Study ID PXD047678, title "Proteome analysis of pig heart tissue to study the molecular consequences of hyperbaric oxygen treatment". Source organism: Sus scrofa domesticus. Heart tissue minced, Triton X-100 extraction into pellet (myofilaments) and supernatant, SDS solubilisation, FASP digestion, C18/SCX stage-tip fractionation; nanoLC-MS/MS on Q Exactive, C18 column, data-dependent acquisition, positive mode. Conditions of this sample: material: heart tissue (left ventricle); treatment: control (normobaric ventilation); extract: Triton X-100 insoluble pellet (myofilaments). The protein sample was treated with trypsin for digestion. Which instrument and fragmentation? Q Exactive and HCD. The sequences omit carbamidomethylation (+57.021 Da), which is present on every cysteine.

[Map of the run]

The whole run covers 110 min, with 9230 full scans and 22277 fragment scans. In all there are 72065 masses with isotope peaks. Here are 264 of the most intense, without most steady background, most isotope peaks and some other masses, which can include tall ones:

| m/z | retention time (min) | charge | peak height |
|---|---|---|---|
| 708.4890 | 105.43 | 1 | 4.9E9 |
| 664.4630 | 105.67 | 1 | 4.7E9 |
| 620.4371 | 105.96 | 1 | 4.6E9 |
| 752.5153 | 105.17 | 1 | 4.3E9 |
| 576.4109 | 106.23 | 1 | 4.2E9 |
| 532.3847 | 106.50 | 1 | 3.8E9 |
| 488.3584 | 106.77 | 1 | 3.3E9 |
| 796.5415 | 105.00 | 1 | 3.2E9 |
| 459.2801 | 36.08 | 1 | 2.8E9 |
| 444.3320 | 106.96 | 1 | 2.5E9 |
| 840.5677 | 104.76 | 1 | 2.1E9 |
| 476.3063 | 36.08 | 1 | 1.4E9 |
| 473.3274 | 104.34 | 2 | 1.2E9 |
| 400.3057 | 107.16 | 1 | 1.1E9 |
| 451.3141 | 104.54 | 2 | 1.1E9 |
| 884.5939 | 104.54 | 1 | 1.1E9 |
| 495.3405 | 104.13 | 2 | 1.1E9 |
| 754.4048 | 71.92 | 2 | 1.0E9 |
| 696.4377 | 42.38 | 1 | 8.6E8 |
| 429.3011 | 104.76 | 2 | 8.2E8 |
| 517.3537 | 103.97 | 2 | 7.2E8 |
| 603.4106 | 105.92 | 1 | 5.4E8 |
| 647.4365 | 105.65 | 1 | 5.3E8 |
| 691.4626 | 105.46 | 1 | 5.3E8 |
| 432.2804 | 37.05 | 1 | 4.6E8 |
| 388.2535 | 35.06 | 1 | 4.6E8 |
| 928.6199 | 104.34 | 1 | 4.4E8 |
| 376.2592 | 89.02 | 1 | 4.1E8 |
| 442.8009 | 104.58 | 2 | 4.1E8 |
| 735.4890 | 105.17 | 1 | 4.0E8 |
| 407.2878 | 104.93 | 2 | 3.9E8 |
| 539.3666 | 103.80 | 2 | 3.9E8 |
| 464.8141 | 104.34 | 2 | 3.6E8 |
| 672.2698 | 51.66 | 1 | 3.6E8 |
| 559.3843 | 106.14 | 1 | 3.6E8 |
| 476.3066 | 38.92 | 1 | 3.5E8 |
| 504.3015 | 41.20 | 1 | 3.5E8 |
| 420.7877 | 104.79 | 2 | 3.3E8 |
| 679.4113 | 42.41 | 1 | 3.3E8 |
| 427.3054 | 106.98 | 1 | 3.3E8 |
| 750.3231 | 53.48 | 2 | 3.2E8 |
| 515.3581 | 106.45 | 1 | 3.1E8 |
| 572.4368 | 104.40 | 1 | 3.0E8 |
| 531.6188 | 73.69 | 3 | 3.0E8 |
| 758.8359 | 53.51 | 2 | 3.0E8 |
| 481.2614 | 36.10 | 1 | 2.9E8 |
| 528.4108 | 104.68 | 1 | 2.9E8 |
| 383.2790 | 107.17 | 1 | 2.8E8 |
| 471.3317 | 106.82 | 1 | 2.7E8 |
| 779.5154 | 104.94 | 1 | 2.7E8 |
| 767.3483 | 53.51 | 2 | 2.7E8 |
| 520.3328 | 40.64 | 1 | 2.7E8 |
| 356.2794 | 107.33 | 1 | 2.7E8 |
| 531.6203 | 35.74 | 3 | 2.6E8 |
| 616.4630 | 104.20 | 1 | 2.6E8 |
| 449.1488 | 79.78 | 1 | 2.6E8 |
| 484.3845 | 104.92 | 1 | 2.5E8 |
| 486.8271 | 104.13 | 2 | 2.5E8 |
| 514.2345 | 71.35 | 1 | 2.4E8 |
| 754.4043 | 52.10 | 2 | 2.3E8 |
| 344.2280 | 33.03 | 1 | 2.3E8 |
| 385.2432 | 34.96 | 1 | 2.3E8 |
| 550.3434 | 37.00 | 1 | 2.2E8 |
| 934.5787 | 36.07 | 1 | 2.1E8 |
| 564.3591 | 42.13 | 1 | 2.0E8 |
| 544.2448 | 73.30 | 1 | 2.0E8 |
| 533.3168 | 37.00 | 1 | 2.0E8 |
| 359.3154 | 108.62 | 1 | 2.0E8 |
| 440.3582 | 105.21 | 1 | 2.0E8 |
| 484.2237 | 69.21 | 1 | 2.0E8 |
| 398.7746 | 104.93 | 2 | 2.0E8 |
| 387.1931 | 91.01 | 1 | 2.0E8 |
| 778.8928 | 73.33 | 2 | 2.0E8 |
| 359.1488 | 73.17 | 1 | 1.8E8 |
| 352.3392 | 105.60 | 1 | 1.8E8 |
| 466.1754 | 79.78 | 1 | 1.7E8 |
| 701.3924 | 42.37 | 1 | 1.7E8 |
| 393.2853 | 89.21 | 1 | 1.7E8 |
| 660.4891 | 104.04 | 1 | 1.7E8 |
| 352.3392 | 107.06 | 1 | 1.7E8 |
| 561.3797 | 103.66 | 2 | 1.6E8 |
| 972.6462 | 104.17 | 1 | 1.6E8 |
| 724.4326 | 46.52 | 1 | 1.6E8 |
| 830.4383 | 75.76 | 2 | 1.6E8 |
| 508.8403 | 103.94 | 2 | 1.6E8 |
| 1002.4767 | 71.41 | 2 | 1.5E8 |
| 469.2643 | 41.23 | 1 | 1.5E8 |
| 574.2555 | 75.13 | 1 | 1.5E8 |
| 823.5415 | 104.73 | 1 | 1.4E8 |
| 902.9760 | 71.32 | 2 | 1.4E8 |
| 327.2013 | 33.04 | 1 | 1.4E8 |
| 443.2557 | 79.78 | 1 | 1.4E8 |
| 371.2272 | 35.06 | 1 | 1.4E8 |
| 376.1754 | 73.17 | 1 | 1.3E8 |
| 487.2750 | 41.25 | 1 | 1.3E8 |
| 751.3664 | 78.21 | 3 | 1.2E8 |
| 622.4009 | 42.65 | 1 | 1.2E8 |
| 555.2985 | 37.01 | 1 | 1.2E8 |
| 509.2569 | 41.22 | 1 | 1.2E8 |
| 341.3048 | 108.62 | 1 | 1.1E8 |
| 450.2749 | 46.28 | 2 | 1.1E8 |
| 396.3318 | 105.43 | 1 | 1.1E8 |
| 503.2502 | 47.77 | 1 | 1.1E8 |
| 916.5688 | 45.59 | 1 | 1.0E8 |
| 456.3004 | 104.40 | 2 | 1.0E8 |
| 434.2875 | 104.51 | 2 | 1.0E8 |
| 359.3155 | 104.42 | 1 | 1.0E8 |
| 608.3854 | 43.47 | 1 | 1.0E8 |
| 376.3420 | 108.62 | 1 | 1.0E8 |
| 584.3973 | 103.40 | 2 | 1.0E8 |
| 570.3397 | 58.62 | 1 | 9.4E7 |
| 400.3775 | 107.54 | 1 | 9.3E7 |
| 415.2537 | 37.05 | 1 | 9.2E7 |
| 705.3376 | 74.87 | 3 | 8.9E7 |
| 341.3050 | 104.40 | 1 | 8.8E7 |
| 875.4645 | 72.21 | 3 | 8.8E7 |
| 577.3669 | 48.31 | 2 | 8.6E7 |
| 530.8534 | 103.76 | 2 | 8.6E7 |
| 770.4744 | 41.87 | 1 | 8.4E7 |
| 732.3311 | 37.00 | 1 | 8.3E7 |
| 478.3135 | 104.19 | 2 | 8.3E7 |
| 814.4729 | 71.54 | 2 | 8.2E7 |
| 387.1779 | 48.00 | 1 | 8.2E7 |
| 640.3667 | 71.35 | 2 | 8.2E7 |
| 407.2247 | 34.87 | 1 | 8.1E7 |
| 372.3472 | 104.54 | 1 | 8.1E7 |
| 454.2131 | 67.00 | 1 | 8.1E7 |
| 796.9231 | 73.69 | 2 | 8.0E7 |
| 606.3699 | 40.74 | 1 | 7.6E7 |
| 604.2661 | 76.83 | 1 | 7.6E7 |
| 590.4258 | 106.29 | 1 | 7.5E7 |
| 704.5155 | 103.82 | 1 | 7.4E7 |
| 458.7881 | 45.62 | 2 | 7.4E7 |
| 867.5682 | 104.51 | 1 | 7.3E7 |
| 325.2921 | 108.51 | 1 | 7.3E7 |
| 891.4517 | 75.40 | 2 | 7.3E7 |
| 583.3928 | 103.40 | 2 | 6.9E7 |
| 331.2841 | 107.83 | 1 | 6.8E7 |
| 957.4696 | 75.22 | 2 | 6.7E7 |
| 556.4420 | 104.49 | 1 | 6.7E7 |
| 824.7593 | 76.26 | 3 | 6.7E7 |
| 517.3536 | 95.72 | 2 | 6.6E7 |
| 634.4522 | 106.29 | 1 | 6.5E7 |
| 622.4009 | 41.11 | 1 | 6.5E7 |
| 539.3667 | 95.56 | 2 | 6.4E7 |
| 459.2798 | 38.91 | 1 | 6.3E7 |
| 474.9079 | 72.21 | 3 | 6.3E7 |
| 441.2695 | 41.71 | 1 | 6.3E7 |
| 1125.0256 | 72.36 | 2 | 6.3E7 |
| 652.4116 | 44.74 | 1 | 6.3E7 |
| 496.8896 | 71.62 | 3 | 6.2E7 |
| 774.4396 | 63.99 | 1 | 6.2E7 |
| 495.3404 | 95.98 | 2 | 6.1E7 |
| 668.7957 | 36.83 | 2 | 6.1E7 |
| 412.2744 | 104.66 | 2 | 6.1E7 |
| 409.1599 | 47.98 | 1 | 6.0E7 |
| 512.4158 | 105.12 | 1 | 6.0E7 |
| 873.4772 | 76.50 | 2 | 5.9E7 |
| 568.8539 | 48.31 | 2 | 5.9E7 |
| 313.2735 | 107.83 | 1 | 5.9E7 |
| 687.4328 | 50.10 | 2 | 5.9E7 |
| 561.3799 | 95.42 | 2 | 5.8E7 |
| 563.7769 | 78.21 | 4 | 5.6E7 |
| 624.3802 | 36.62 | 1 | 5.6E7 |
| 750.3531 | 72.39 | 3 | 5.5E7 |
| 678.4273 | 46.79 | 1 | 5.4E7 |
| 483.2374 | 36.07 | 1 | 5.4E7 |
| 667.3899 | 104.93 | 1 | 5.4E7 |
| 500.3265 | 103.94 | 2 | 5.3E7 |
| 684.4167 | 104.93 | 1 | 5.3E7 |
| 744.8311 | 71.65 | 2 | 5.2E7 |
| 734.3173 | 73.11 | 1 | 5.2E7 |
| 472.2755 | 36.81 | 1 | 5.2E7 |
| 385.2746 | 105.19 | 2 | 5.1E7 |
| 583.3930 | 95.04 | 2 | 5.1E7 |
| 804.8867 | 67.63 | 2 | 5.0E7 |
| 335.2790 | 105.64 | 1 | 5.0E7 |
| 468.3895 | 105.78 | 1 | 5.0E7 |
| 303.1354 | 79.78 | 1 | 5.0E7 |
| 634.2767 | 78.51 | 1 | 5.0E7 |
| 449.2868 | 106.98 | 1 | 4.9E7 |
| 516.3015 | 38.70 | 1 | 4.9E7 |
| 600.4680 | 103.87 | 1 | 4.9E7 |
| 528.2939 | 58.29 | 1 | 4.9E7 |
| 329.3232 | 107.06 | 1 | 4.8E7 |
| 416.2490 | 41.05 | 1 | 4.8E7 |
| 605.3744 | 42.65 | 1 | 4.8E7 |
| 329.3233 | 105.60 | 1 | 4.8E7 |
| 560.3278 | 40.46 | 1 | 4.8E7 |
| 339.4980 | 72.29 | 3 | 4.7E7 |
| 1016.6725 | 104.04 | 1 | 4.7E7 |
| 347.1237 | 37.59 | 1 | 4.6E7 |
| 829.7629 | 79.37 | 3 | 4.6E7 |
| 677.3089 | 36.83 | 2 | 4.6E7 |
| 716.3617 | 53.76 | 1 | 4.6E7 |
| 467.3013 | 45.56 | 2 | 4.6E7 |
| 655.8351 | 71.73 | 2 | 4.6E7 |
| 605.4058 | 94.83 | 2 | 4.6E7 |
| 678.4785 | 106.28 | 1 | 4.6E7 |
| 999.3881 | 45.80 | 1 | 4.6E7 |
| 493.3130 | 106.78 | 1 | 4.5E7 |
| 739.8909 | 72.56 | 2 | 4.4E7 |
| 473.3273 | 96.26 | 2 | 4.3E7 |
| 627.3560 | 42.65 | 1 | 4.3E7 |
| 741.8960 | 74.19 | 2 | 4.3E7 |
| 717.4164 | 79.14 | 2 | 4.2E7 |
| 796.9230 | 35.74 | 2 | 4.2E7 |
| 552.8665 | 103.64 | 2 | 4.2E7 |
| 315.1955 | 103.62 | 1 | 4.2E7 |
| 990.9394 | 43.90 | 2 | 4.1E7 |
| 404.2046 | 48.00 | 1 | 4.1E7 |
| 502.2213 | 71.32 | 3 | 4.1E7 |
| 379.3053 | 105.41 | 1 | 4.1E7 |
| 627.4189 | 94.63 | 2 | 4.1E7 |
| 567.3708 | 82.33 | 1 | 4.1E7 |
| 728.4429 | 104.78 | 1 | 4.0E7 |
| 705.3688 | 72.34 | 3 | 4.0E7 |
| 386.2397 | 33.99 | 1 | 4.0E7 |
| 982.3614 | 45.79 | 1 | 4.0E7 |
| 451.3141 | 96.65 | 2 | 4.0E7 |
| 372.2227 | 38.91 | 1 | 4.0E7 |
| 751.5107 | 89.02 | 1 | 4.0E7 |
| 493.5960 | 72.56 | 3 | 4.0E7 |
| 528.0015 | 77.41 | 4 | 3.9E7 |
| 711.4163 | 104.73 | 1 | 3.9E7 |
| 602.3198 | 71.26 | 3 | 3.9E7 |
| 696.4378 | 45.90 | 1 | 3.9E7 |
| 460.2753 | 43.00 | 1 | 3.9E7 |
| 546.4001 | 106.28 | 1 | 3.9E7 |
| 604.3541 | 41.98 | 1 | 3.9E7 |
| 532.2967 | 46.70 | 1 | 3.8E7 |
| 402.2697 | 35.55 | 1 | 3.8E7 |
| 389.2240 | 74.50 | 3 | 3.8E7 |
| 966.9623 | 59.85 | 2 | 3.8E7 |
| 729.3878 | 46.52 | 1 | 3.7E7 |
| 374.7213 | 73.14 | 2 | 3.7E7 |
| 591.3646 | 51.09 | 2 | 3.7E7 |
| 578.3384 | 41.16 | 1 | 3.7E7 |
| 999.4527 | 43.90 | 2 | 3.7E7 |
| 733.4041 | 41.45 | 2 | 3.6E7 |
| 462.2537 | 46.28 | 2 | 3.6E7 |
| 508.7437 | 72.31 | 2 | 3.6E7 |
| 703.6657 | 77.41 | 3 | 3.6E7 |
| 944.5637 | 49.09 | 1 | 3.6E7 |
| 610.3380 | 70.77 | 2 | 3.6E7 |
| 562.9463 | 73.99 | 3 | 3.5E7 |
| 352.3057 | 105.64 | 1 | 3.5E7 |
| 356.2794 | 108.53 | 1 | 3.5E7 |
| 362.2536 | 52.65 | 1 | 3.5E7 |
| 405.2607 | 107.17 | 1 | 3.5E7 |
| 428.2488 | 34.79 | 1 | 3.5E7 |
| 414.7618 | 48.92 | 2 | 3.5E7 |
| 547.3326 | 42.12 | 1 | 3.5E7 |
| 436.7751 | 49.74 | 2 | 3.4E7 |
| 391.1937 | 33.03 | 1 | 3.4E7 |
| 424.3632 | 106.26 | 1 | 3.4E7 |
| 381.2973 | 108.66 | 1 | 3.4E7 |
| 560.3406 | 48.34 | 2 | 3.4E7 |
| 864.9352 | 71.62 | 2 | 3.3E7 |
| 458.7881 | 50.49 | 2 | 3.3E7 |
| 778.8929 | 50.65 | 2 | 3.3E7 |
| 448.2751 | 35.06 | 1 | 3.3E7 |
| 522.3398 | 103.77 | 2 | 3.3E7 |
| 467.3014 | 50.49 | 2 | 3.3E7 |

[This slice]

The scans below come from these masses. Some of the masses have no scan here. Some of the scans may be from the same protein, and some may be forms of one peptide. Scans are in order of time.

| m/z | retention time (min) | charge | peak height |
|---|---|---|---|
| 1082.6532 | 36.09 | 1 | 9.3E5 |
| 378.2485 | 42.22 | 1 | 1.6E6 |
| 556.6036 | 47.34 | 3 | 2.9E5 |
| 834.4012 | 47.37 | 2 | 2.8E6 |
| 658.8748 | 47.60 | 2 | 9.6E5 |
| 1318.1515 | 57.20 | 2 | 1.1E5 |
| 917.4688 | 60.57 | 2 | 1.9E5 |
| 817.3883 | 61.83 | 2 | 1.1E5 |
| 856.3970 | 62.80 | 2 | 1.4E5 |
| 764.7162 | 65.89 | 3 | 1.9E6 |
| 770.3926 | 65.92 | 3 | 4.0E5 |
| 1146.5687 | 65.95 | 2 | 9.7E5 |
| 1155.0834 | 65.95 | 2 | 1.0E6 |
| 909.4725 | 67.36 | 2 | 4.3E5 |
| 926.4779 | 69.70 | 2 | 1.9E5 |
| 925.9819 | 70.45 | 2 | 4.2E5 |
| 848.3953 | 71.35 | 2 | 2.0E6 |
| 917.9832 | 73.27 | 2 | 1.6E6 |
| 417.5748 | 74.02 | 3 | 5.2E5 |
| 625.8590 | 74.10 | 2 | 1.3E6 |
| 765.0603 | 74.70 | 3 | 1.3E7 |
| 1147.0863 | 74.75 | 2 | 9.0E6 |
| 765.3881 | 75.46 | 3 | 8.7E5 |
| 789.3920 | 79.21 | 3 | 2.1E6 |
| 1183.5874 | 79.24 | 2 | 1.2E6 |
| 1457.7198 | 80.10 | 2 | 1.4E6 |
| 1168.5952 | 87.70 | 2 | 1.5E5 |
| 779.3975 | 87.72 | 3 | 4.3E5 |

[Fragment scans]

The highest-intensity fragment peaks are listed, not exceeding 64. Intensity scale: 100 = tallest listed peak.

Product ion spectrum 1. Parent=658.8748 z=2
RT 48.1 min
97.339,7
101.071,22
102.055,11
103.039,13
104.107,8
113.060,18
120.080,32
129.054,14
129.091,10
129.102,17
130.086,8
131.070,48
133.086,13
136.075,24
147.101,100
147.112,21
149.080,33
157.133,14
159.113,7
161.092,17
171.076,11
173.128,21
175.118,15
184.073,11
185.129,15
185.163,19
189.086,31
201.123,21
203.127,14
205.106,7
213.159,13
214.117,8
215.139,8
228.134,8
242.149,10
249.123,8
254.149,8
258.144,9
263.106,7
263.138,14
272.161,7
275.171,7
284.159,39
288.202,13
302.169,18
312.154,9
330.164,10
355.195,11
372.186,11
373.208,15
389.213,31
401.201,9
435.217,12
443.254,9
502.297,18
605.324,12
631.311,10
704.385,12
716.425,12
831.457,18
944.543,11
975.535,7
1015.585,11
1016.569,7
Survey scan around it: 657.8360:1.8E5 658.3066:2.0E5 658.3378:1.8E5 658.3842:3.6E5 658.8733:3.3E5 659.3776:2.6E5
Sequence: TSIAIDTIINQK - 99%
Protein: ATP synthase F(1) complex subunit alpha, mitochondrial (ATP5F1A, P80021)
Fragment matches: 147.112 y1, 275.171 y2, 389.213 y3, 502.297 y4, 716.425 y6, 831.457 y7, 944.543 y8, 1015.585 y9, 189.086 b2, 302.169 b3, 373.208 b4, 129.102 y1-H2O, 130.086 y1-NH3, 258.144 y2-NH3, 372.186 y3-NH3, 171.076 b2-H2O, 284.159 b3-H2O, 355.195 b4-H2O, 161.092 a2, 254.149 SIA-H2O internal, 272.161 SIA internal, 312.154 IDT-H2O internal, 330.164 IDT internal, 401.201 AIDT internal, 101.071 imm(Q)

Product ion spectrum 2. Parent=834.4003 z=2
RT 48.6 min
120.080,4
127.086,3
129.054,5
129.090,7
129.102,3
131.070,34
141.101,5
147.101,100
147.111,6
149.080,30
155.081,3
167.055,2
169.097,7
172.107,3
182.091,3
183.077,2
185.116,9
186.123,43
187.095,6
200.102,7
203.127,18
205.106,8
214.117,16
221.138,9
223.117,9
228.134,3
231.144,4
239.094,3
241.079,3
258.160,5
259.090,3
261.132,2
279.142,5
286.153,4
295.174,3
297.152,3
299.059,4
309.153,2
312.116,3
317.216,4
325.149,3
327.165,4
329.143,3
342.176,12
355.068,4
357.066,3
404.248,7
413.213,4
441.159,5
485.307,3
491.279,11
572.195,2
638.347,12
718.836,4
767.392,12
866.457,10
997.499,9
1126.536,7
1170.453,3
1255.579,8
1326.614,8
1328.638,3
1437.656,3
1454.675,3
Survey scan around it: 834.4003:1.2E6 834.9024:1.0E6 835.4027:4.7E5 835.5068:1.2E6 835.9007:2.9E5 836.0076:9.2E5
Sequence: NVQAEEMVEFSSGLK - 99%
Protein: ATP synthase F(1) complex subunit alpha, mitochondrial (ATP5F1A, P80021)
Fragment matches: 147.111 y1, 317.216 y3, 404.248 y4, 491.279 y5, 638.347 y6, 767.392 y7, 866.457 y8, 997.499 y9, 1126.536 y10, 1255.579 y11, 1326.614 y12, 1454.675 y13, 214.117 b2, 342.176 b3, 413.213 b4, 129.102 y1-H2O, 1437.656 y13-NH3, 718.836 y13-H2O²⁺, 325.149 b3-NH3, 186.123 a2, 329.143 QAE internal, 120.080 imm(F)

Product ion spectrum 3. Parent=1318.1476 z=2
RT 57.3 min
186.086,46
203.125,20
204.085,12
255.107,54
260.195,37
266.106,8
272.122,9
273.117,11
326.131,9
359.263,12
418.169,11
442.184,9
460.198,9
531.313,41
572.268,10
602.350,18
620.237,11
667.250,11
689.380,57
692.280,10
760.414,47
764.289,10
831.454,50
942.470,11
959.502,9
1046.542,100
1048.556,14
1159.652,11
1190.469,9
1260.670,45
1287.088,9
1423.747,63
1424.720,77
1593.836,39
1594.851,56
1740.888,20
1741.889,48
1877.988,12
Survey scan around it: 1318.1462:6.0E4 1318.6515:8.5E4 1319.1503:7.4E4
Sequence: NASYSDSGLFGIYTISQAASAGDVIK - 99%
Protein: Cytochrome b-c1 complex subunit 2, mitochondrial (A0A480ZC83)
Fragment matches: 260.195 y2, 359.263 y3, 531.313 y5, 602.350 y6, 689.380 y7, 760.414 y8, 831.454 y9, 959.502 y10, 1046.542 y11, 1260.670 y13, 1423.747 y14, 1593.836 y16, 1740.888 y17, 186.086 b2, 273.117 b3, 942.470 y10-NH3, 255.107 b3-H2O, 418.169 b4-H2O, 620.237 b6-H2O, 764.289 b8-H2O, 272.122 GDV internal, 1594.851 y16 M+1

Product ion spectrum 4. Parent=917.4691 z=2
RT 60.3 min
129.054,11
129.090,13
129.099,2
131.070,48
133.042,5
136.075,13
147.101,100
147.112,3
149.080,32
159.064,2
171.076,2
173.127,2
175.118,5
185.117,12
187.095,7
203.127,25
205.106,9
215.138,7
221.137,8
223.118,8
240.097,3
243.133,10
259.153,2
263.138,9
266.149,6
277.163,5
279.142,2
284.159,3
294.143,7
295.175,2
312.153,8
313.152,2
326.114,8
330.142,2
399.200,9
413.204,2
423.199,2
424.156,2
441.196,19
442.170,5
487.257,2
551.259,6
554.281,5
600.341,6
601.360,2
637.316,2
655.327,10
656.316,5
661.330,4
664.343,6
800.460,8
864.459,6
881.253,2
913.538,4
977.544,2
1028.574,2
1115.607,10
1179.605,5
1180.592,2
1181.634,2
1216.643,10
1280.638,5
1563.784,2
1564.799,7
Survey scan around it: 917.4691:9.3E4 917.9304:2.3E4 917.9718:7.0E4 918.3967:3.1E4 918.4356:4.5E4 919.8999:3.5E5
Sequence: (-17.03)-QSLELTSDLSILQM(+15.99)TR - 99%
Protein: Sarcolemmal membrane-associated protein (SLMAP, A0A8D0M0R7)
Fragment matches: 175.118 y1, 423.199 y3, 551.259 y4, 664.343 y5, 864.459 y7, 977.544 y8, 1179.605 y10, 1280.638 y11, 312.153 b3, 441.196 b4, 554.281 b5, 655.327 b6, 487.257 y4-CH4SO, 600.341 y5-CH4SO, 800.460 y7-CH4SO, 913.538 y8-CH4SO, 1028.574 y9-CH4SO, 1115.607 y10-CH4SO, 1216.643 y11-CH4SO, 294.143 b3-H2O, 637.316 b6-H2O, 171.076 a2, 284.159 a3, 413.204 a4

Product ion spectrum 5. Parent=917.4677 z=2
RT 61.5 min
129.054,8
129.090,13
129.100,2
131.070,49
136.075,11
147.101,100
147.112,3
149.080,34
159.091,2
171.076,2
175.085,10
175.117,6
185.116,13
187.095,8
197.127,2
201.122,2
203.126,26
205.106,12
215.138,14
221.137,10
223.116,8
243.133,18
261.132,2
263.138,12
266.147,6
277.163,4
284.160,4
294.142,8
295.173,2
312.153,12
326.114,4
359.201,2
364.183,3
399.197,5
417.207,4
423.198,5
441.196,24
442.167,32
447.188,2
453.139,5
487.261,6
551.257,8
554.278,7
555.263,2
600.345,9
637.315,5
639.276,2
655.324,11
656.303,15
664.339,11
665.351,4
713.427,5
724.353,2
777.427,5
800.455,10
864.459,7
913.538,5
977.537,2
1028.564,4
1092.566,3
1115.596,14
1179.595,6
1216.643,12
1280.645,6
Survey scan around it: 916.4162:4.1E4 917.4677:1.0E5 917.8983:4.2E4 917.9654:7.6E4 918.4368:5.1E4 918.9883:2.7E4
The same precursor as scan 4. The peaks in common include that scan's y1, y3, y4, y5, y7, y8, y10 and y11.
Sequence: (-17.03)-QSLELTSDLSILQM(+15.99)TR - 99%
Protein: Sarcolemmal membrane-associated protein (SLMAP, A0A8D0M0R7)
Fragment matches: 175.117 y1, 423.198 y3, 551.257 y4, 664.339 y5, 777.427 y6, 864.459 y7, 977.537 y8, 1092.566 y9, 1179.595 y10, 1280.645 y11, 312.153 b3, 441.196 b4, 554.278 b5, 655.324 b6, 359.201 y3-CH4SO, 487.261 y4-CH4SO, 600.345 y5-CH4SO, 713.427 y6-CH4SO, 800.455 y7-CH4SO, 913.538 y8-CH4SO, 1028.564 y9-CH4SO, 1115.596 y10-CH4SO, 1216.643 y11-CH4SO, 294.142 b3-H2O, 637.315 b6-H2O, 724.353 b7-H2O, 171.076 a2, 284.160 a3

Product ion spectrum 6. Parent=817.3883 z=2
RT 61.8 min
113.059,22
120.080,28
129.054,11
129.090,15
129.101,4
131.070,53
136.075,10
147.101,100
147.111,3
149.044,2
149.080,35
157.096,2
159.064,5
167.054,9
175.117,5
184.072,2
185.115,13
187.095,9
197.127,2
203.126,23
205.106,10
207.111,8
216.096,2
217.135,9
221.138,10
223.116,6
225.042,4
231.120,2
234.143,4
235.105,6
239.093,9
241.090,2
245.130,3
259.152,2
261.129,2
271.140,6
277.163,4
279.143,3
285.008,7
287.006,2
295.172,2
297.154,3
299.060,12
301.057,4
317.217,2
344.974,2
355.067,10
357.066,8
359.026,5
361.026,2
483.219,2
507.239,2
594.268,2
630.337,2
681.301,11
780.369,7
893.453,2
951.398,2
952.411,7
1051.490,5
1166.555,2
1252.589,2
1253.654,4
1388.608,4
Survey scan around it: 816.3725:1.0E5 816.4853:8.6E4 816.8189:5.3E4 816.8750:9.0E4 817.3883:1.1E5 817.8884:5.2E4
Sequence: FSFSGNTLVSSSADSK - 90%
Protein: Neutral alpha-glucosidase AB (GANAB, P79403)
Fragment matches: 147.111 y1, 234.143 y2, 507.239 y5, 594.268 y6, 681.301 y7, 780.369 y8, 893.453 y9, 1252.589 y13, 235.105 b2, 129.101 y1-H2O, 207.111 a2, 120.080 imm(F)

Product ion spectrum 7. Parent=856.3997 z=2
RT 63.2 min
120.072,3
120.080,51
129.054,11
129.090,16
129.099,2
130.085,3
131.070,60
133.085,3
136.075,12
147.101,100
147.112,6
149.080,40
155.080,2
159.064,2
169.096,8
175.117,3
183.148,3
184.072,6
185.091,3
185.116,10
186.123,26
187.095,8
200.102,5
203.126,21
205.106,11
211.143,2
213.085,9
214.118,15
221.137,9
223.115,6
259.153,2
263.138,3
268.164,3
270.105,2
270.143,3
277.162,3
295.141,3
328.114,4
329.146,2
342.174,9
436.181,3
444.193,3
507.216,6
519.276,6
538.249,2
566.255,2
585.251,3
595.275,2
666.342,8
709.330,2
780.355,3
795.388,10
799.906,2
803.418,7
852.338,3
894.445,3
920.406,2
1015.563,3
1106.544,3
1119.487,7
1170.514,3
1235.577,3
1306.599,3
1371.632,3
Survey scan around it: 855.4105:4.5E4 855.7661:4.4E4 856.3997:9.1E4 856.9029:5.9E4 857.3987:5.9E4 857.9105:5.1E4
Sequence: NVQAEEM(+15.99)VEFS(+27.99)SGLK - 35%; else NVQAEEM(+15.99)VEFSS(+27.99)GLK - 35%
The fragments leave the site open.
Protein: ATP synthase F(1) complex subunit alpha, mitochondrial (ATP5F1A, P80021), if the peptide is right
Fragment matches for the first candidate: 147.112 y1, 519.276 y5, 666.342 y6, 795.388 y7, 894.445 y8, 1170.514 y10, 214.118 b2, 342.174 b3, 130.085 y1-NH3, 1235.577 y11-CH4SO, 1306.599 y12-CH4SO, 186.123 a2, 329.146 QAE internal, 120.080 imm(F)

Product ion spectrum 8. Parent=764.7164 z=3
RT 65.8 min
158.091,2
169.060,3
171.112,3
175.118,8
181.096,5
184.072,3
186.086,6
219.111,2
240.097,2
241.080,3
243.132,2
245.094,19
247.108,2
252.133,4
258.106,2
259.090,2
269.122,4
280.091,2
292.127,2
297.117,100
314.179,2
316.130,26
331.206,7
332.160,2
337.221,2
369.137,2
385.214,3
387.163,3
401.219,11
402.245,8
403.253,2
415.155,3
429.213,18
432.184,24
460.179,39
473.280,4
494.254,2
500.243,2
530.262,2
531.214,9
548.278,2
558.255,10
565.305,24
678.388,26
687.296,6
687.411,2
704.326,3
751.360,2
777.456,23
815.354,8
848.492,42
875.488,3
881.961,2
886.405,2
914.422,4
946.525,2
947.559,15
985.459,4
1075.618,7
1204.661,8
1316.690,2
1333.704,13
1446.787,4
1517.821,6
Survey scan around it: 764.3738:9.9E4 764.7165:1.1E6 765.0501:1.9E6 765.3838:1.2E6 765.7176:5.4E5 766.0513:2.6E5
Sequence: (-17.03)-QGQYAPM(+15.99)AIEEQVAVIYAGVR - 99%
Protein: ATP synthase F(1) complex subunit alpha, mitochondrial (ATP5F1A, P80021)
Fragment matches: 175.118 y1, 331.206 y3, 402.245 y4, 565.305 y5, 678.388 y6, 777.456 y7, 848.492 y8, 947.559 y9, 1075.618 y10, 1204.661 y11, 1333.704 y12, 1446.787 y13, 1517.821 y14, 169.060 b2, 297.117 b3, 460.179 b4, 531.214 b5, 158.091 y1-NH3, 314.179 y3-NH3, 385.214 y4-NH3, 548.278 y5-NH3, 280.091 b3-NH3, 269.122 a3, 432.184 a4, 171.112 VA internal, 186.086 GQ internal, 240.097 EQ-H2O internal, 241.080 EE-H2O internal, 243.132 IE internal, 245.094 PM(+15.99) internal, 258.106 EQ internal, 259.090 EE internal, 292.127 QY internal, 316.130 APM(+15.99) internal, 332.160 YAP internal, 429.213 PM(+15.99)AI internal, 558.255 PM(+15.99)AIE internal, 687.296 PM(+15.99)AIEE internal

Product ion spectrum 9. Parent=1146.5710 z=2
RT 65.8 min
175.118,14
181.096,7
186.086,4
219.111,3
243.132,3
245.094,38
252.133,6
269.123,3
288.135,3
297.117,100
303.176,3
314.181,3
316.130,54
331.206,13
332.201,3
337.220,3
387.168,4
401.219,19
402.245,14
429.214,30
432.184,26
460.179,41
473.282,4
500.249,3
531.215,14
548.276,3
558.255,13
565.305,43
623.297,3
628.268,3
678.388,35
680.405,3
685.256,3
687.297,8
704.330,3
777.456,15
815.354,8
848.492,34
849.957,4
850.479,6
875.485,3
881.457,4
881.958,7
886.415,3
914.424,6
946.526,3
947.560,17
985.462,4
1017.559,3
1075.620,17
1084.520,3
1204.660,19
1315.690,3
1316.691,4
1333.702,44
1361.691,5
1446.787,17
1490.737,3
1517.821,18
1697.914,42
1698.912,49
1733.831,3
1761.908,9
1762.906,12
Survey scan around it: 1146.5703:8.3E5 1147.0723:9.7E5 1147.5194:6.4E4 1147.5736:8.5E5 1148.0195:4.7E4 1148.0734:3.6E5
The same neutral mass as scan 8, in a different charge state and at about the same time. Recurring here: scan 8's y7, y8, y9, y10, y11, y12, y13 and y14.
Sequence: (-17.03)-QGQYAPM(+15.99)AIEEQVAVIYAGVR - 99%
Protein: ATP synthase F(1) complex subunit alpha, mitochondrial (ATP5F1A, P80021)
Fragment matches: 175.118 y1, 331.206 y3, 402.245 y4, 565.305 y5, 678.388 y6, 777.456 y7, 848.492 y8, 947.560 y9, 1075.620 y10, 1204.660 y11, 1333.702 y12, 1446.787 y13, 1517.821 y14, 1761.908 y16, 881.457 y16²⁺, 297.117 b3, 460.179 b4, 531.215 b5, 628.268 b6, 314.181 y3-NH3, 548.276 y5-NH3, 1315.690 y12-H2O, 1697.914 y16-CH4SO, 269.123 a3, 432.184 a4, 186.086 GQ internal, 243.132 IE internal, 245.094 PM(+15.99) internal, 316.130 APM(+15.99) internal, 387.168 APM(+15.99)A internal, 429.214 PM(+15.99)AI internal, 558.255 PM(+15.99)AIE internal, 687.297 PM(+15.99)AIEE internal, 881.958 y16²⁺ M+1, 1316.691 y12-H2O M+1, 1698.912 y16-CH4SO M+1, 1762.906 y16 M+1
Probable co-eluting peptide: AFLEVNEEGSEAAASTTIGIAGR [z=2] - 219.111 b2, 303.176 y3, 473.282 y5, 875.485 y9, 946.526 y10, 1017.559 y11, 1361.691 y15, 1490.737 y16

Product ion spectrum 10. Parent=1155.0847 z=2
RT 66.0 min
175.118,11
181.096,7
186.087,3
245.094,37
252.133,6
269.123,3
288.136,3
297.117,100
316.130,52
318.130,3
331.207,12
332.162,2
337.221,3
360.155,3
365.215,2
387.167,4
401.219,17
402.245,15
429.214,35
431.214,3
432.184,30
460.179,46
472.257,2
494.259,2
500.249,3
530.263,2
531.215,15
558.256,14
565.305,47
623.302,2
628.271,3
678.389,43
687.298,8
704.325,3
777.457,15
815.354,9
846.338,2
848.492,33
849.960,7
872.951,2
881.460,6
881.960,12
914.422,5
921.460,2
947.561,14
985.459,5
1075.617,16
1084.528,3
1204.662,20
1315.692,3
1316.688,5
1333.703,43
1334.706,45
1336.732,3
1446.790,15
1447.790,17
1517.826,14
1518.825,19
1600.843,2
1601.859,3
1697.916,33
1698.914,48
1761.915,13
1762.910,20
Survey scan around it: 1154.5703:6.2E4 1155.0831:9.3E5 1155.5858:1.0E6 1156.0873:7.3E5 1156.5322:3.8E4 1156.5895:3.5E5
Against scan 9, this peptide measures about 17.03 Da heavier. Shared peaks include scan 9's y9, y10, y11, y12, y13, y14, y16 and y16²⁺.
Sequence: QGQYAPM(+15.99)AIEEQVAVIYAGVR - 99%
Protein: ATP synthase F(1) complex subunit alpha, mitochondrial (ATP5F1A, P80021)
Fragment matches: 175.118 y1, 331.207 y3, 402.245 y4, 565.305 y5, 678.389 y6, 777.457 y7, 848.492 y8, 947.561 y9, 1075.617 y10, 1204.662 y11, 1333.703 y12, 1446.790 y13, 1517.826 y14, 1761.915 y16, 881.460 y16²⁺, 186.087 b2, 1315.692 y12-H2O, 1316.688 y12-NH3, 1697.916 y16-CH4SO, 872.951 y16-NH3²⁺, 297.117 b3-NH3, 460.179 b4-NH3, 531.215 b5-NH3, 628.271 b6-NH3, 846.338 b8-NH3, 245.094 PM(+15.99) internal, 316.130 APM(+15.99) internal, 332.162 M(+15.99)AI internal, 387.167 APM(+15.99)A internal, 429.214 PM(+15.99)AI internal, 558.256 PM(+15.99)AIE internal, 687.298 PM(+15.99)AIEE internal, 881.960 y16²⁺ M+1, 1334.706 y12 M+1, 1447.790 y13 M+1, 1518.825 y14 M+1, 1698.914 y16-CH4SO M+1, 1762.910 y16 M+1

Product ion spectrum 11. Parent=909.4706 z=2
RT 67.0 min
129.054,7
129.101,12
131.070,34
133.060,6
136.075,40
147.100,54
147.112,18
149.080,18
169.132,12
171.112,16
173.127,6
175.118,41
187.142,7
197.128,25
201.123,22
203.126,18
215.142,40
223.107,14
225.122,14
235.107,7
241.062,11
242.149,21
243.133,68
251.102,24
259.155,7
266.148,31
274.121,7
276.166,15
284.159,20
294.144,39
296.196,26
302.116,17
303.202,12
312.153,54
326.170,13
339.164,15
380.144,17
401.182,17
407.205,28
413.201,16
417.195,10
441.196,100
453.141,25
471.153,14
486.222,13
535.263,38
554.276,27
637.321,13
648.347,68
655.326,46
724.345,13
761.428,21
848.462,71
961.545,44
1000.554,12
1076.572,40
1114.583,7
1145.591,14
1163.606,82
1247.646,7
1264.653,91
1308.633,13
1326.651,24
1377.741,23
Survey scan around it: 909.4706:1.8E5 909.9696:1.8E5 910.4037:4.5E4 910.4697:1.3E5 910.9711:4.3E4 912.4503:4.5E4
Against scan 5, the neutral mass is about 15.99 Da lighter. Shared peaks include scan 5's b3, b4, b5, b6 and y1. Moved by the same mass: scan 5's y3 to 407.205, y4 to 535.263, y5 to 648.347, y6 to 761.428, y7 to 848.462.
Sequence: (-17.03)-QSLELTSDLSILQMTR - 99%
Protein: Sarcolemmal membrane-associated protein (SLMAP, A0A8D0M0R7)
Fragment matches: 175.118 y1, 276.166 y2, 407.205 y3, 535.263 y4, 648.347 y5, 761.428 y6, 848.462 y7, 961.545 y8, 1076.572 y9, 1163.606 y10, 1264.653 y11, 1377.741 y12, 312.153 b3, 441.196 b4, 554.276 b5, 655.326 b6, 1145.591 y10-H2O, 294.144 b3-H2O, 637.321 b6-H2O, 724.345 b7-H2O, 284.159 a3, 413.201 a4, 173.127 SL-CO internal, 201.123 SL internal, 225.122 LE-H2O internal, 242.149 LQ internal, 243.133 LE internal, 417.195 LTSD internal

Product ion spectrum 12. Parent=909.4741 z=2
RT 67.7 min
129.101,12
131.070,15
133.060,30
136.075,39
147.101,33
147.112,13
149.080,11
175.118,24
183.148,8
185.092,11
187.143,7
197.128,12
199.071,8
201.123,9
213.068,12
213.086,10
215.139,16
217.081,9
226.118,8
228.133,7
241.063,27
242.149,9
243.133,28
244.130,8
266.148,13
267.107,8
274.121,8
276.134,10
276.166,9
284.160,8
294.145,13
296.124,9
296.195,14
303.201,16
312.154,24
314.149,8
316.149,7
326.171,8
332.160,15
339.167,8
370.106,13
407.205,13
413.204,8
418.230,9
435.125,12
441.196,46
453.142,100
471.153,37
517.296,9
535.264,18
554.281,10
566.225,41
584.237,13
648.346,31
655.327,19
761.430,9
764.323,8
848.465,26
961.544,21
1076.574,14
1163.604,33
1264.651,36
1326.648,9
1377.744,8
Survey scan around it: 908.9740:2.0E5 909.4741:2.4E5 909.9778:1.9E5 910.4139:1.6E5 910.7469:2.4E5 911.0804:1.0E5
The same precursor as scan 11. Recurring here: that scan's y5, y6, y7, y8, y9, y10, y11 and y12.
Sequence: (-17.03)-QSLELTSDLSILQMTR - 99%
Protein: Sarcolemmal membrane-associated protein (SLMAP, A0A8D0M0R7)
Fragment matches: 175.118 y1, 276.166 y2, 407.205 y3, 535.264 y4, 648.346 y5, 761.430 y6, 848.465 y7, 961.544 y8, 1076.574 y9, 1163.604 y10, 1264.651 y11, 1377.744 y12, 199.071 b2, 312.154 b3, 441.196 b4, 554.281 b5, 655.327 b6, 294.145 b3-H2O, 284.160 a3, 413.204 a4, 316.149 SDL internal

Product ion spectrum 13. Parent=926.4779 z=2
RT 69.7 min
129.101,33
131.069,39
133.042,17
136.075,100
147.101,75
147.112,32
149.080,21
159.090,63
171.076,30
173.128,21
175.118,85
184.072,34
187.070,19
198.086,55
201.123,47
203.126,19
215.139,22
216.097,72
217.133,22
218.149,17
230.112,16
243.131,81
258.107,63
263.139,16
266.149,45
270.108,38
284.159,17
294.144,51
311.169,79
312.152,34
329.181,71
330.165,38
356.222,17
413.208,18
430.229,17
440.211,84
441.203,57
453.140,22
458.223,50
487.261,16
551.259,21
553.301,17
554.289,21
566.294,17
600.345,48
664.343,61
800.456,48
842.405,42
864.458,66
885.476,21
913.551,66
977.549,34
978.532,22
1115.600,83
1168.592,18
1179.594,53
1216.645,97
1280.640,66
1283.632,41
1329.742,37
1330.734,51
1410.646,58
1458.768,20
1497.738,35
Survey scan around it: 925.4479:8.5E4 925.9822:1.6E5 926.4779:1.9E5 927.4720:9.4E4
Sequence: QSLELTSDLSILQM(+15.99)TR picked at isotope +1 - 99%
Protein: Sarcolemmal membrane-associated protein (SLMAP, A0A8D0M0R7)
Fragment matches: 175.118 y1, 551.259 y4, 664.343 y5, 864.458 y7, 977.549 y8, 1179.594 y10, 1280.640 y11, 216.097 b2, 329.181 b3, 458.223 b4, 487.261 y4-CH4SO, 600.345 y5-CH4SO, 800.456 y7-CH4SO, 1115.600 y10-CH4SO, 1216.645 y11-CH4SO, 1329.742 y12-CH4SO, 1458.768 y13-CH4SO, 198.086 b2-H2O, 311.169 b3-H2O, 312.152 b3-NH3, 440.211 b4-H2O, 553.301 b5-H2O, 430.229 a4, 330.165 SLE internal, 1330.734 y12-CH4SO M+1

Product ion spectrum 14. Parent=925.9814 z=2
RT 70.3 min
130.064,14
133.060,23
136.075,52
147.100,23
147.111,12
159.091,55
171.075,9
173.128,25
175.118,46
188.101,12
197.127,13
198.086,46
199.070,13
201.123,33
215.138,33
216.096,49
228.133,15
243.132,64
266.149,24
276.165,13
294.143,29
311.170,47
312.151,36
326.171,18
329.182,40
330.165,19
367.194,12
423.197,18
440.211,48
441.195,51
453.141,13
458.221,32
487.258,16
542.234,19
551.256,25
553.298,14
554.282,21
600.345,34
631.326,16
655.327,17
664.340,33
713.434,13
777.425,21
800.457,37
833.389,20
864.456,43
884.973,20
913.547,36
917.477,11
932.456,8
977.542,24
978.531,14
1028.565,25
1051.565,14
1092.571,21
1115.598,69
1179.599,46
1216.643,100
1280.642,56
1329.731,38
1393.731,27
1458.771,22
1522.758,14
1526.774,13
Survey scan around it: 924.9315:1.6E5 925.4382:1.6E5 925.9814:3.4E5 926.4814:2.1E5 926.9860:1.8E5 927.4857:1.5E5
Compared with scan 4, this peptide measures about 17.02 Da heavier. The peaks in common include scan 4's y1, y3, y4, y5, y7, y8, y10 and y11. Shifted by that mass: that scan's b3 to 329.182, b4 to 458.221.
Sequence: QSLELTSDLSILQM(+15.99)TR - 99%
Protein: Sarcolemmal membrane-associated protein (SLMAP, A0A8D0M0R7)
Fragment matches: 175.118 y1, 276.165 y2, 423.197 y3, 551.256 y4, 664.340 y5, 777.425 y6, 864.456 y7, 977.542 y8, 1092.571 y9, 1179.599 y10, 1280.642 y11, 1393.731 y12, 1522.758 y13, 216.096 b2, 329.182 b3, 458.221 b4, 487.258 y4-CH4SO, 600.345 y5-CH4SO, 800.457 y7-CH4SO, 913.547 y8-CH4SO, 1028.565 y9-CH4SO, 1115.598 y10-CH4SO, 1216.643 y11-CH4SO, 1329.731 y12-CH4SO, 1458.771 y13-CH4SO, 198.086 b2-H2O, 199.070 b2-NH3, 311.170 b3-H2O, 312.151 b3-NH3, 440.211 b4-H2O, 441.195 b4-NH3, 553.298 b5-H2O, 554.282 b5-NH3, 655.327 b6-NH3, 188.101 a2, 173.128 SL-CO internal, 197.127 LT-H2O internal, 201.123 SL internal, 215.138 LT internal, 243.132 LE internal, 330.165 SLE internal

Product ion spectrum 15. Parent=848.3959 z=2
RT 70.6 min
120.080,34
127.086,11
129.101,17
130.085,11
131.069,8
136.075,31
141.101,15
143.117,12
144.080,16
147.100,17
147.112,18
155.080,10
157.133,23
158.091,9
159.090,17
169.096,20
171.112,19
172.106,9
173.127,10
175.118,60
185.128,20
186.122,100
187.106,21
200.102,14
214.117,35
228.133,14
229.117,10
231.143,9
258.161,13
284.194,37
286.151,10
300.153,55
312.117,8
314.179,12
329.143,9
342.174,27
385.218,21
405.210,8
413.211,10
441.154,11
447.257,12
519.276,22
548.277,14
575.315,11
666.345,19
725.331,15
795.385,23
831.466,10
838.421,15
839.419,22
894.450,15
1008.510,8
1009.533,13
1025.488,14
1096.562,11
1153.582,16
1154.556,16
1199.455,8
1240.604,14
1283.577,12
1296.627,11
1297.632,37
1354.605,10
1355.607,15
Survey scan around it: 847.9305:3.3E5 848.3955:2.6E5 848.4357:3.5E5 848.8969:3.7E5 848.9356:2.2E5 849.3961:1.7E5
Sequence: NVQAEEMVEFSS(+27.99)GLK - 45%; else NVQAEEMVEFS(+27.99)SGLK - 45%
The fragments leave the site open.
Protein: ATP synthase F(1) complex subunit alpha, mitochondrial (ATP5F1A, P80021)
Fragment matches for the first candidate: 147.112 y1, 519.276 y5, 666.345 y6, 795.385 y7, 894.450 y8, 1025.488 y9, 1283.577 y11, 1354.605 y12, 214.117 b2, 342.174 b3, 413.211 b4, 129.101 y1-H2O, 130.085 y1-NH3, 186.122 a2, 314.179 a3, 385.218 a4, 329.143 QAE internal, 120.080 imm(F), 1355.607 y12 M+1

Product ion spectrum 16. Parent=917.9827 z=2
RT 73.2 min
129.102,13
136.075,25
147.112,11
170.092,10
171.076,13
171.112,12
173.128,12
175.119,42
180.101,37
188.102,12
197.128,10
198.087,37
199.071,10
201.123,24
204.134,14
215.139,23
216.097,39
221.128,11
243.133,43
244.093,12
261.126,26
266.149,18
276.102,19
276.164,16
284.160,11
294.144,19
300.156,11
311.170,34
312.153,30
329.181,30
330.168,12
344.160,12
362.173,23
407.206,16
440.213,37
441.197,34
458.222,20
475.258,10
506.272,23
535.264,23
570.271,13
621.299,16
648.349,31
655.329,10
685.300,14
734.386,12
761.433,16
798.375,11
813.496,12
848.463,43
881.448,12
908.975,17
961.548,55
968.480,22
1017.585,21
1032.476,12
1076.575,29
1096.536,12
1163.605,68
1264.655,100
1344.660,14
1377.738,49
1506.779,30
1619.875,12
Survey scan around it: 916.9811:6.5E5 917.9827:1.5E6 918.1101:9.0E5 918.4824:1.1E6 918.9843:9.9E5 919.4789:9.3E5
Compared with scan 14, the neutral mass is about 16.00 Da lighter. Shared peaks include that scan's b2, b3, b4, y1 and y2. Shifted by that mass: scan 14's y3 to 407.206, y4 to 535.264, y5 to 648.349, y6 to 761.433, y7 to 848.463.
Sequence: QSLELTSDLSILQMTR - 99%
Protein: Sarcolemmal membrane-associated protein (SLMAP, A0A8D0M0R7)
Fragment matches: 175.119 y1, 276.164 y2, 407.206 y3, 535.264 y4, 648.349 y5, 761.433 y6, 848.463 y7, 961.548 y8, 1076.575 y9, 1163.605 y10, 1264.655 y11, 1377.738 y12, 1506.779 y13, 1619.875 y14, 216.097 b2, 329.181 b3, 458.222 b4, 198.087 b2-H2O, 199.071 b2-NH3, 311.170 b3-H2O, 312.153 b3-NH3, 440.213 b4-H2O, 441.197 b4-NH3, 655.329 b6-NH3, 188.102 a2, 908.975 parent-H2O²⁺, 173.128 SL-CO internal, 197.128 LT-H2O internal, 201.123 SL internal, 215.139 LT internal, 243.133 LE internal, 330.168 SLE internal

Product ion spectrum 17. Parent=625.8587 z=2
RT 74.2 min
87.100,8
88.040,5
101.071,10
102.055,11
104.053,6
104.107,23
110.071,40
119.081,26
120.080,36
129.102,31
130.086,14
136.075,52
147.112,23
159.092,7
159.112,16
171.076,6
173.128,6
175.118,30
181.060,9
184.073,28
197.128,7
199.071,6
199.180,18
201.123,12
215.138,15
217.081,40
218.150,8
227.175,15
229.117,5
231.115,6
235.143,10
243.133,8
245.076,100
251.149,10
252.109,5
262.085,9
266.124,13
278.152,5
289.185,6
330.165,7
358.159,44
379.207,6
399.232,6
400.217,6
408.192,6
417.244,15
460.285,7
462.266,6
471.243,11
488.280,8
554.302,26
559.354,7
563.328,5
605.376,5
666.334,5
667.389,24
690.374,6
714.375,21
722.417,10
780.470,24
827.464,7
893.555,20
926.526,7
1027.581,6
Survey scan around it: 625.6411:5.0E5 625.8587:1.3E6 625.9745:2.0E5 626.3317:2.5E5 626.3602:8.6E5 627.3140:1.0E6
Sequence: DEILLLHQAAK - 99%
Protein: Sarcolemmal membrane-associated protein (SLMAP, A0A8D0M0R7)
Fragment matches: 147.112 y1, 218.150 y2, 289.185 y3, 417.244 y4, 554.302 y5, 667.389 y6, 780.470 y7, 893.555 y8, 245.076 b2, 358.159 b3, 471.243 b4, 129.102 y1-H2O, 130.086 y1-NH3, 201.123 y2-NH3, 399.232 y4-H2O, 400.217 y4-NH3, 88.040 a1, 217.081 a2, 330.165 a3, 199.180 IL-CO internal, 215.138 EI-CO internal, 227.175 IL internal, 243.133 EI internal, 251.149 LH internal, 266.124 HQ internal, 379.207 LHQ internal, 101.071 imm(Q), 102.055 imm(E), 110.071 imm(H)

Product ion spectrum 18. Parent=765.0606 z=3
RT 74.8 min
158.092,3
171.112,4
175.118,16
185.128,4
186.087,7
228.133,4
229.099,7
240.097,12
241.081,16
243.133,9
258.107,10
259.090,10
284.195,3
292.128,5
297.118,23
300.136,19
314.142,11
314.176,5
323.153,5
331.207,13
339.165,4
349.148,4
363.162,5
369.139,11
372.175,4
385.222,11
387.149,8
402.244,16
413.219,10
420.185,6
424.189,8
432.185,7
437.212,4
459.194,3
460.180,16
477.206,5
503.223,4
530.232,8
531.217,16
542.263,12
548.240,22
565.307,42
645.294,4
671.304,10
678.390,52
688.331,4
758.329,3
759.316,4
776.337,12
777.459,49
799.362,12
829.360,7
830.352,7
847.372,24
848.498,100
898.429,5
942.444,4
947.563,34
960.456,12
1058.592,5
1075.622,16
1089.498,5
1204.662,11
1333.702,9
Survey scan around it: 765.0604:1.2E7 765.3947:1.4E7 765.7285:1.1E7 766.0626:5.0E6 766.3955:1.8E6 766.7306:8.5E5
Compared with scan 10, this peptide measures about 15.99 Da lighter. Recurring here: that scan's y5, y6, y7, y8, y9, y10, y11 and y12.
Sequence: QGQYAPMAIEEQVAVIYAGVR - 99%
Protein: ATP synthase F(1) complex subunit alpha, mitochondrial (ATP5F1A, P80021)
Fragment matches: 175.118 y1, 331.207 y3, 402.244 y4, 565.307 y5, 678.390 y6, 777.459 y7, 848.498 y8, 947.563 y9, 1075.622 y10, 1204.662 y11, 1333.702 y12, 186.087 b2, 314.142 b3, 477.206 b4, 548.240 b5, 645.294 b6, 776.337 b7, 847.372 b8, 960.456 b9, 1089.498 b10, 1058.592 y10-NH3, 297.118 b3-NH3, 459.194 b4-H2O, 460.180 b4-NH3, 530.232 b5-H2O, 531.217 b5-NH3, 758.329 b7-H2O, 759.316 b7-NH3, 829.360 b8-H2O, 830.352 b8-NH3, 942.444 b9-H2O, 158.092 a2, 171.112 VA internal, 185.128 AI internal, 228.133 QV internal, 229.099 PM internal, 240.097 EQ-H2O internal, 241.081 EE-H2O internal, 243.133 IE internal, 258.107 EQ internal, 259.090 EE internal, 284.195 AVI internal, 292.128 QY internal, 300.136 APM internal, 349.148 GQY internal, 363.162 QYA internal, 369.139 EEQ-H2O internal, 372.175 IEE internal, 387.149 EEQ internal, 413.219 PMAI internal, 420.185 GQYA internal, 542.263 PMAIE internal, 671.304 PMAIEE internal

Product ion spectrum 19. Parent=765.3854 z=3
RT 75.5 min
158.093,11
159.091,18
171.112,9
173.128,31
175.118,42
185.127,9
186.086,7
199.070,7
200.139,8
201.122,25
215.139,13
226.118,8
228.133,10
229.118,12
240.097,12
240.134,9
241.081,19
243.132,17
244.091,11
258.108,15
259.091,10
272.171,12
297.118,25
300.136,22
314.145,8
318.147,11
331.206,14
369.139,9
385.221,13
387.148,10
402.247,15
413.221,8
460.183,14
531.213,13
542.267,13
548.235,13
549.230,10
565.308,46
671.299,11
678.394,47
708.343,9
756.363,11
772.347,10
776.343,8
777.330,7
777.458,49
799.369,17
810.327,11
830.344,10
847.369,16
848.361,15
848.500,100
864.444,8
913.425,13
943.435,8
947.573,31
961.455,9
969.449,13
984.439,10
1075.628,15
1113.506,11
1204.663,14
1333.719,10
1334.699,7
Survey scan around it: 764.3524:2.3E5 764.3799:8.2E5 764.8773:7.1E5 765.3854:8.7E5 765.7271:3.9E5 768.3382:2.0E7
Relative to scan 18, this peptide measures about 0.97 Da heavier. The peaks in common include scan 18's y5, y6, y7, y8, y9, y10, y11 and y12. Moved by the same mass: scan 18's b8 to 848.361.
Sequence: Q(+0.98)GQYAPMAIEEQVAVIYAGVR - 70%; else QGQ(+0.98)YAPMAIEEQVAVIYAGVR - 20%
The fragments leave the site open.
Protein: ATP synthase F(1) complex subunit alpha, mitochondrial (ATP5F1A, P80021)
Fragment matches for the first candidate: 175.118 y1, 331.206 y3, 402.247 y4, 565.308 y5, 678.394 y6, 777.458 y7, 848.500 y8, 947.573 y9, 1075.628 y10, 1204.663 y11, 1333.719 y12, 549.230 b5, 777.330 b7, 848.361 b8, 961.455 b9, 158.093 y1-NH3, 385.221 y4-NH3, 864.444 y16-H2O²⁺, 297.118 b3-H2O, 460.183 b4-H2O, 531.213 b5-H2O, 830.344 b8-H2O, 943.435 b9-H2O, 171.112 VA internal, 185.127 AI internal, 186.086 GQ internal, 200.139 QV-CO internal, 215.139 IE-CO internal, 228.133 QV internal, 240.097 EQ-H2O internal, 241.081 EE-H2O internal, 243.132 IE internal, 258.108 EQ internal, 259.091 EE internal, 300.136 APM internal, 413.221 PMAI internal, 542.267 PMAIE internal

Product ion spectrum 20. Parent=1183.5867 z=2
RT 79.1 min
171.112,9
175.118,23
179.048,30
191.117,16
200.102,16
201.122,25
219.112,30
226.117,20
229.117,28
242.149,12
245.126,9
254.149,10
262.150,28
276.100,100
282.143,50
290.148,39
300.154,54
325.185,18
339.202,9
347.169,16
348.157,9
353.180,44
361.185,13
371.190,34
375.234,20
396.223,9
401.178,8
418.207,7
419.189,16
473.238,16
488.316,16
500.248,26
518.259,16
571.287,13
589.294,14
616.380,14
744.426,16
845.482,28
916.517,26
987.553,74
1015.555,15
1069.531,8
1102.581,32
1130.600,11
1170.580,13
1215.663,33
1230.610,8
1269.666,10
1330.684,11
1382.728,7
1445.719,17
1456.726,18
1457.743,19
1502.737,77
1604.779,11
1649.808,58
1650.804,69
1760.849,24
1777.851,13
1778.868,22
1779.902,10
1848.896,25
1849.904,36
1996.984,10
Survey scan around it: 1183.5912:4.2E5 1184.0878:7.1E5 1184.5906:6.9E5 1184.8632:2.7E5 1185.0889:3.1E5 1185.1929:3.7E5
Sequence: EVAAFAQFGS(+27.99)DLDAATQQLLSR - 90%
Protein: ATP synthase F(1) complex subunit alpha, mitochondrial (ATP5F1A, P80021)
Fragment matches: 175.118 y1, 262.150 y2, 375.234 y3, 488.316 y4, 616.380 y5, 744.426 y6, 845.482 y7, 916.517 y8, 987.553 y9, 1102.581 y10, 1215.663 y11, 1330.684 y12, 1445.719 y13, 1502.737 y14, 1649.808 y15, 1777.851 y16, 1848.896 y17, 1069.531 y20²⁺, 229.117 b2, 300.154 b3, 371.190 b4, 518.259 b5, 589.294 b6, 245.126 y2-NH3, 1760.849 y16-NH3, 282.143 b3-H2O, 353.180 b4-H2O, 500.248 b5-H2O, 571.287 b6-H2O, 201.122 a2, 171.112 VA internal, 191.117 AF-CO internal, 200.102 AQ internal, 219.112 AF internal, 242.149 QL internal, 290.148 AAF internal, 347.169 FAQ internal, 361.185 AAFA internal, 418.207 AFAQ internal, 1650.804 y15 M+1, 1778.868 y16 M+1, 1849.904 y17 M+1

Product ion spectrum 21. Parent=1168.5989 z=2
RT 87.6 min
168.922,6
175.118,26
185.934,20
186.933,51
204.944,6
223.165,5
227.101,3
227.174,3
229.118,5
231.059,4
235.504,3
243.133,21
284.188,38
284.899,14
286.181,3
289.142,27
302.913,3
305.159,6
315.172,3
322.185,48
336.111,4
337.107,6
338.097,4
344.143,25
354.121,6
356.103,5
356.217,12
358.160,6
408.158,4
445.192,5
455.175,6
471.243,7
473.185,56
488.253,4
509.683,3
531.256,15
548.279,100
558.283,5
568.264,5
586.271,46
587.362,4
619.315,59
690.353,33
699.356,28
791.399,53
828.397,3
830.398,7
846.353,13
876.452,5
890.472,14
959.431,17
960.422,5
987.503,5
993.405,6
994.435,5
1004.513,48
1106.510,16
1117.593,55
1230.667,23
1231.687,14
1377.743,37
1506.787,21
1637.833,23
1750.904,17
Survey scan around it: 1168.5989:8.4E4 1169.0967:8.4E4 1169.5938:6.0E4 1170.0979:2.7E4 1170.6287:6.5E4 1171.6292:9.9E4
Sequence: DDIEILMEFLLNVTAAPEFR - 99%
Protein: Cytochrome b-c1 complex subunit 2, mitochondrial (A0A480ZC83)
Fragment matches: 175.118 y1, 322.185 y2, 548.279 y4, 619.315 y5, 690.353 y6, 791.399 y7, 890.472 y8, 1004.513 y9, 1117.593 y10, 1230.667 y11, 1377.743 y12, 1506.787 y13, 1637.833 y14, 1750.904 y15, 231.059 b2, 344.143 b3, 473.185 b4, 586.271 b5, 699.356 b6, 830.398 b7, 959.431 b8, 1106.510 b9, 305.159 y2-NH3, 531.256 y4-NH3, 455.175 b4-H2O, 568.264 b5-H2O, 445.192 a4, 227.101 PE internal, 227.174 IL internal, 229.118 DI internal, 243.133 IE internal, 356.217 IEI internal, 358.160 DIE internal, 408.158 MEF internal, 471.243 DIEI internal

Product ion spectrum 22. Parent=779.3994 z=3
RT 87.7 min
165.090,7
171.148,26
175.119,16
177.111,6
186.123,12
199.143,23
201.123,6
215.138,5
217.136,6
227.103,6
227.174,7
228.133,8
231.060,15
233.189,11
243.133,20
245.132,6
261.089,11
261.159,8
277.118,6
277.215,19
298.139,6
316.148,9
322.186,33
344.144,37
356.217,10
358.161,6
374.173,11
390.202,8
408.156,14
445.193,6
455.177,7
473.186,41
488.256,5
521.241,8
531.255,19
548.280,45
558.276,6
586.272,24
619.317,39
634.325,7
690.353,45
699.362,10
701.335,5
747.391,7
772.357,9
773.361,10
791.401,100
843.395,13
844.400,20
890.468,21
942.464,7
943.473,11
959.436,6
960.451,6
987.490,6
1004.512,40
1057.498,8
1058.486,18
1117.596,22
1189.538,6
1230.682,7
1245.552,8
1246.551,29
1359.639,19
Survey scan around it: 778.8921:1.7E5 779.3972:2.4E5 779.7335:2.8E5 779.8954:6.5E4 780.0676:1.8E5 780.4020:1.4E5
Same neutral mass as scan 21, in a different charge state and at about the same time. Recurring here: that scan's y4, y5, y6, y7, y8, y9, y10 and y11.
Sequence: DDIEILMEFLLNVTAAPEFR - 99%
Protein: Cytochrome b-c1 complex subunit 2, mitochondrial (A0A480ZC83)
Fragment matches: 175.119 y1, 322.186 y2, 548.280 y4, 619.317 y5, 690.353 y6, 791.401 y7, 890.468 y8, 1004.512 y9, 1117.596 y10, 1230.682 y11, 231.060 b2, 344.144 b3, 473.186 b4, 586.272 b5, 959.436 b8, 531.255 y4-NH3, 987.490 y9-NH3, 455.177 b4-H2O, 316.148 a3, 445.193 a4, 558.276 a5, 201.123 VT internal, 215.138 IE-CO internal, 217.136 LM-CO internal, 227.103 PE internal, 227.174 IL internal, 228.133 LN internal, 243.133 IE internal, 245.132 LM internal, 261.089 ME internal, 261.159 FL internal, 277.118 EF internal, 298.139 APE internal, 356.217 IEI internal, 358.161 DIE internal, 374.173 LME internal, 390.202 EFL internal, 408.156 MEF internal, 521.241 LMEF internal
Probable co-eluting peptide: VVIGMDVAASEFYR [z=2] - 199.143 b2, 772.357 y6, 843.395 y7, 942.464 y8, 1245.552 y11

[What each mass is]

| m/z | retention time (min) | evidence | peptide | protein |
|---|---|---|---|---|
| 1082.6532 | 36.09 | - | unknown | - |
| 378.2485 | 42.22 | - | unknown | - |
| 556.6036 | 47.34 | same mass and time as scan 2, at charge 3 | NVQAEEMVEFSSGLK | ATP5F1A |
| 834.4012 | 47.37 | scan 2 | NVQAEEMVEFSSGLK | ATP5F1A |
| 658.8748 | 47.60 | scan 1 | TSIAIDTIINQK | ATP5F1A |
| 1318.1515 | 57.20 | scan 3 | NASYSDSGLFGIYTISQAASAGDVIK | Cytochrome b-c1 complex subunit 2, mitochondrial (A0A480ZC83) |
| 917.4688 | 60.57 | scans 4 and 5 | (-17.03)-QSLELTSDLSILQM(+15.99)TR | SLMAP |
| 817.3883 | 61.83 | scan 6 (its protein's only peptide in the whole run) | FSFSGNTLVSSSADSK | GANAB (rests on one peptide) |
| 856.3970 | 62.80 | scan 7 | NVQAEEM(+15.99)VEFS(+27.99)SGLK (only a guess) | ATP5F1A, if the peptide is right |
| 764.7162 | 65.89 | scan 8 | (-17.03)-QGQYAPM(+15.99)AIEEQVAVIYAGVR | ATP5F1A |
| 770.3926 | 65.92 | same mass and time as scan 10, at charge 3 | QGQYAPM(+15.99)AIEEQVAVIYAGVR | ATP5F1A |
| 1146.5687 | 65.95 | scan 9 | (-17.03)-QGQYAPM(+15.99)AIEEQVAVIYAGVR | ATP5F1A |
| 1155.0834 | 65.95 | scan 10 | QGQYAPM(+15.99)AIEEQVAVIYAGVR | ATP5F1A |
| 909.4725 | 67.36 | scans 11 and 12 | (-17.03)-QSLELTSDLSILQMTR | SLMAP |
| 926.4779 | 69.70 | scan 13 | QSLELTSDLSILQM(+15.99)TR picked at isotope +1 | SLMAP |
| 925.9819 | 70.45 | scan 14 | QSLELTSDLSILQM(+15.99)TR | SLMAP |
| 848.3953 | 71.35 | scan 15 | NVQAEEMVEFSS(+27.99)GLK (site uncertain) | ATP5F1A |
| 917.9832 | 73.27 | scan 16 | QSLELTSDLSILQMTR | SLMAP |
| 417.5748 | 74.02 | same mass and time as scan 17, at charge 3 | DEILLLHQAAK | SLMAP |
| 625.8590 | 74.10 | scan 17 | DEILLLHQAAK | SLMAP |
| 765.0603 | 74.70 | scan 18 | QGQYAPMAIEEQVAVIYAGVR | ATP5F1A |
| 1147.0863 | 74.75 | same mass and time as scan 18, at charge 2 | QGQYAPMAIEEQVAVIYAGVR | ATP5F1A |
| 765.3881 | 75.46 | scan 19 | Q(+0.98)GQYAPMAIEEQVAVIYAGVR (site uncertain) | ATP5F1A |
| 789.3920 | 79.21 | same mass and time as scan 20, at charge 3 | EVAAFAQFGS(+27.99)DLDAATQQLLSR | ATP5F1A |
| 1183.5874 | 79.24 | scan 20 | EVAAFAQFGS(+27.99)DLDAATQQLLSR | ATP5F1A |
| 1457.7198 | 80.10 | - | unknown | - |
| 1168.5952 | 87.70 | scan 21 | DDIEILMEFLLNVTAAPEFR | Cytochrome b-c1 complex subunit 2, mitochondrial (A0A480ZC83) |
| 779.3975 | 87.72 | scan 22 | DDIEILMEFLLNVTAAPEFR | Cytochrome b-c1 complex subunit 2, mitochondrial (A0A480ZC83) |

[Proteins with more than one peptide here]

- Scans 1, 2, 8, 9, 10, 15, 18, 19 and 20: 4 peptides of ATP synthase F(1) complex subunit alpha, mitochondrial (ATP5F1A, P80021). These scans cover residues 89-103, 219-230, 442-463 and 473-493 of its 553 residues. Scan 7 may belong here too.
- Scans 3, 21 and 22: 2 peptides of Cytochrome b-c1 complex subunit 2, mitochondrial (A0A480ZC83). These scans cover residues 131-150 and 330-355 of its 456 residues.
- Scans 4, 5, 11, 12, 13, 14, 16 and 17: 2 peptides of Sarcolemmal membrane-associated protein (SLMAP, A0A8D0M0R7). These scans cover residues 599-609 and 717-732 of its 871 residues.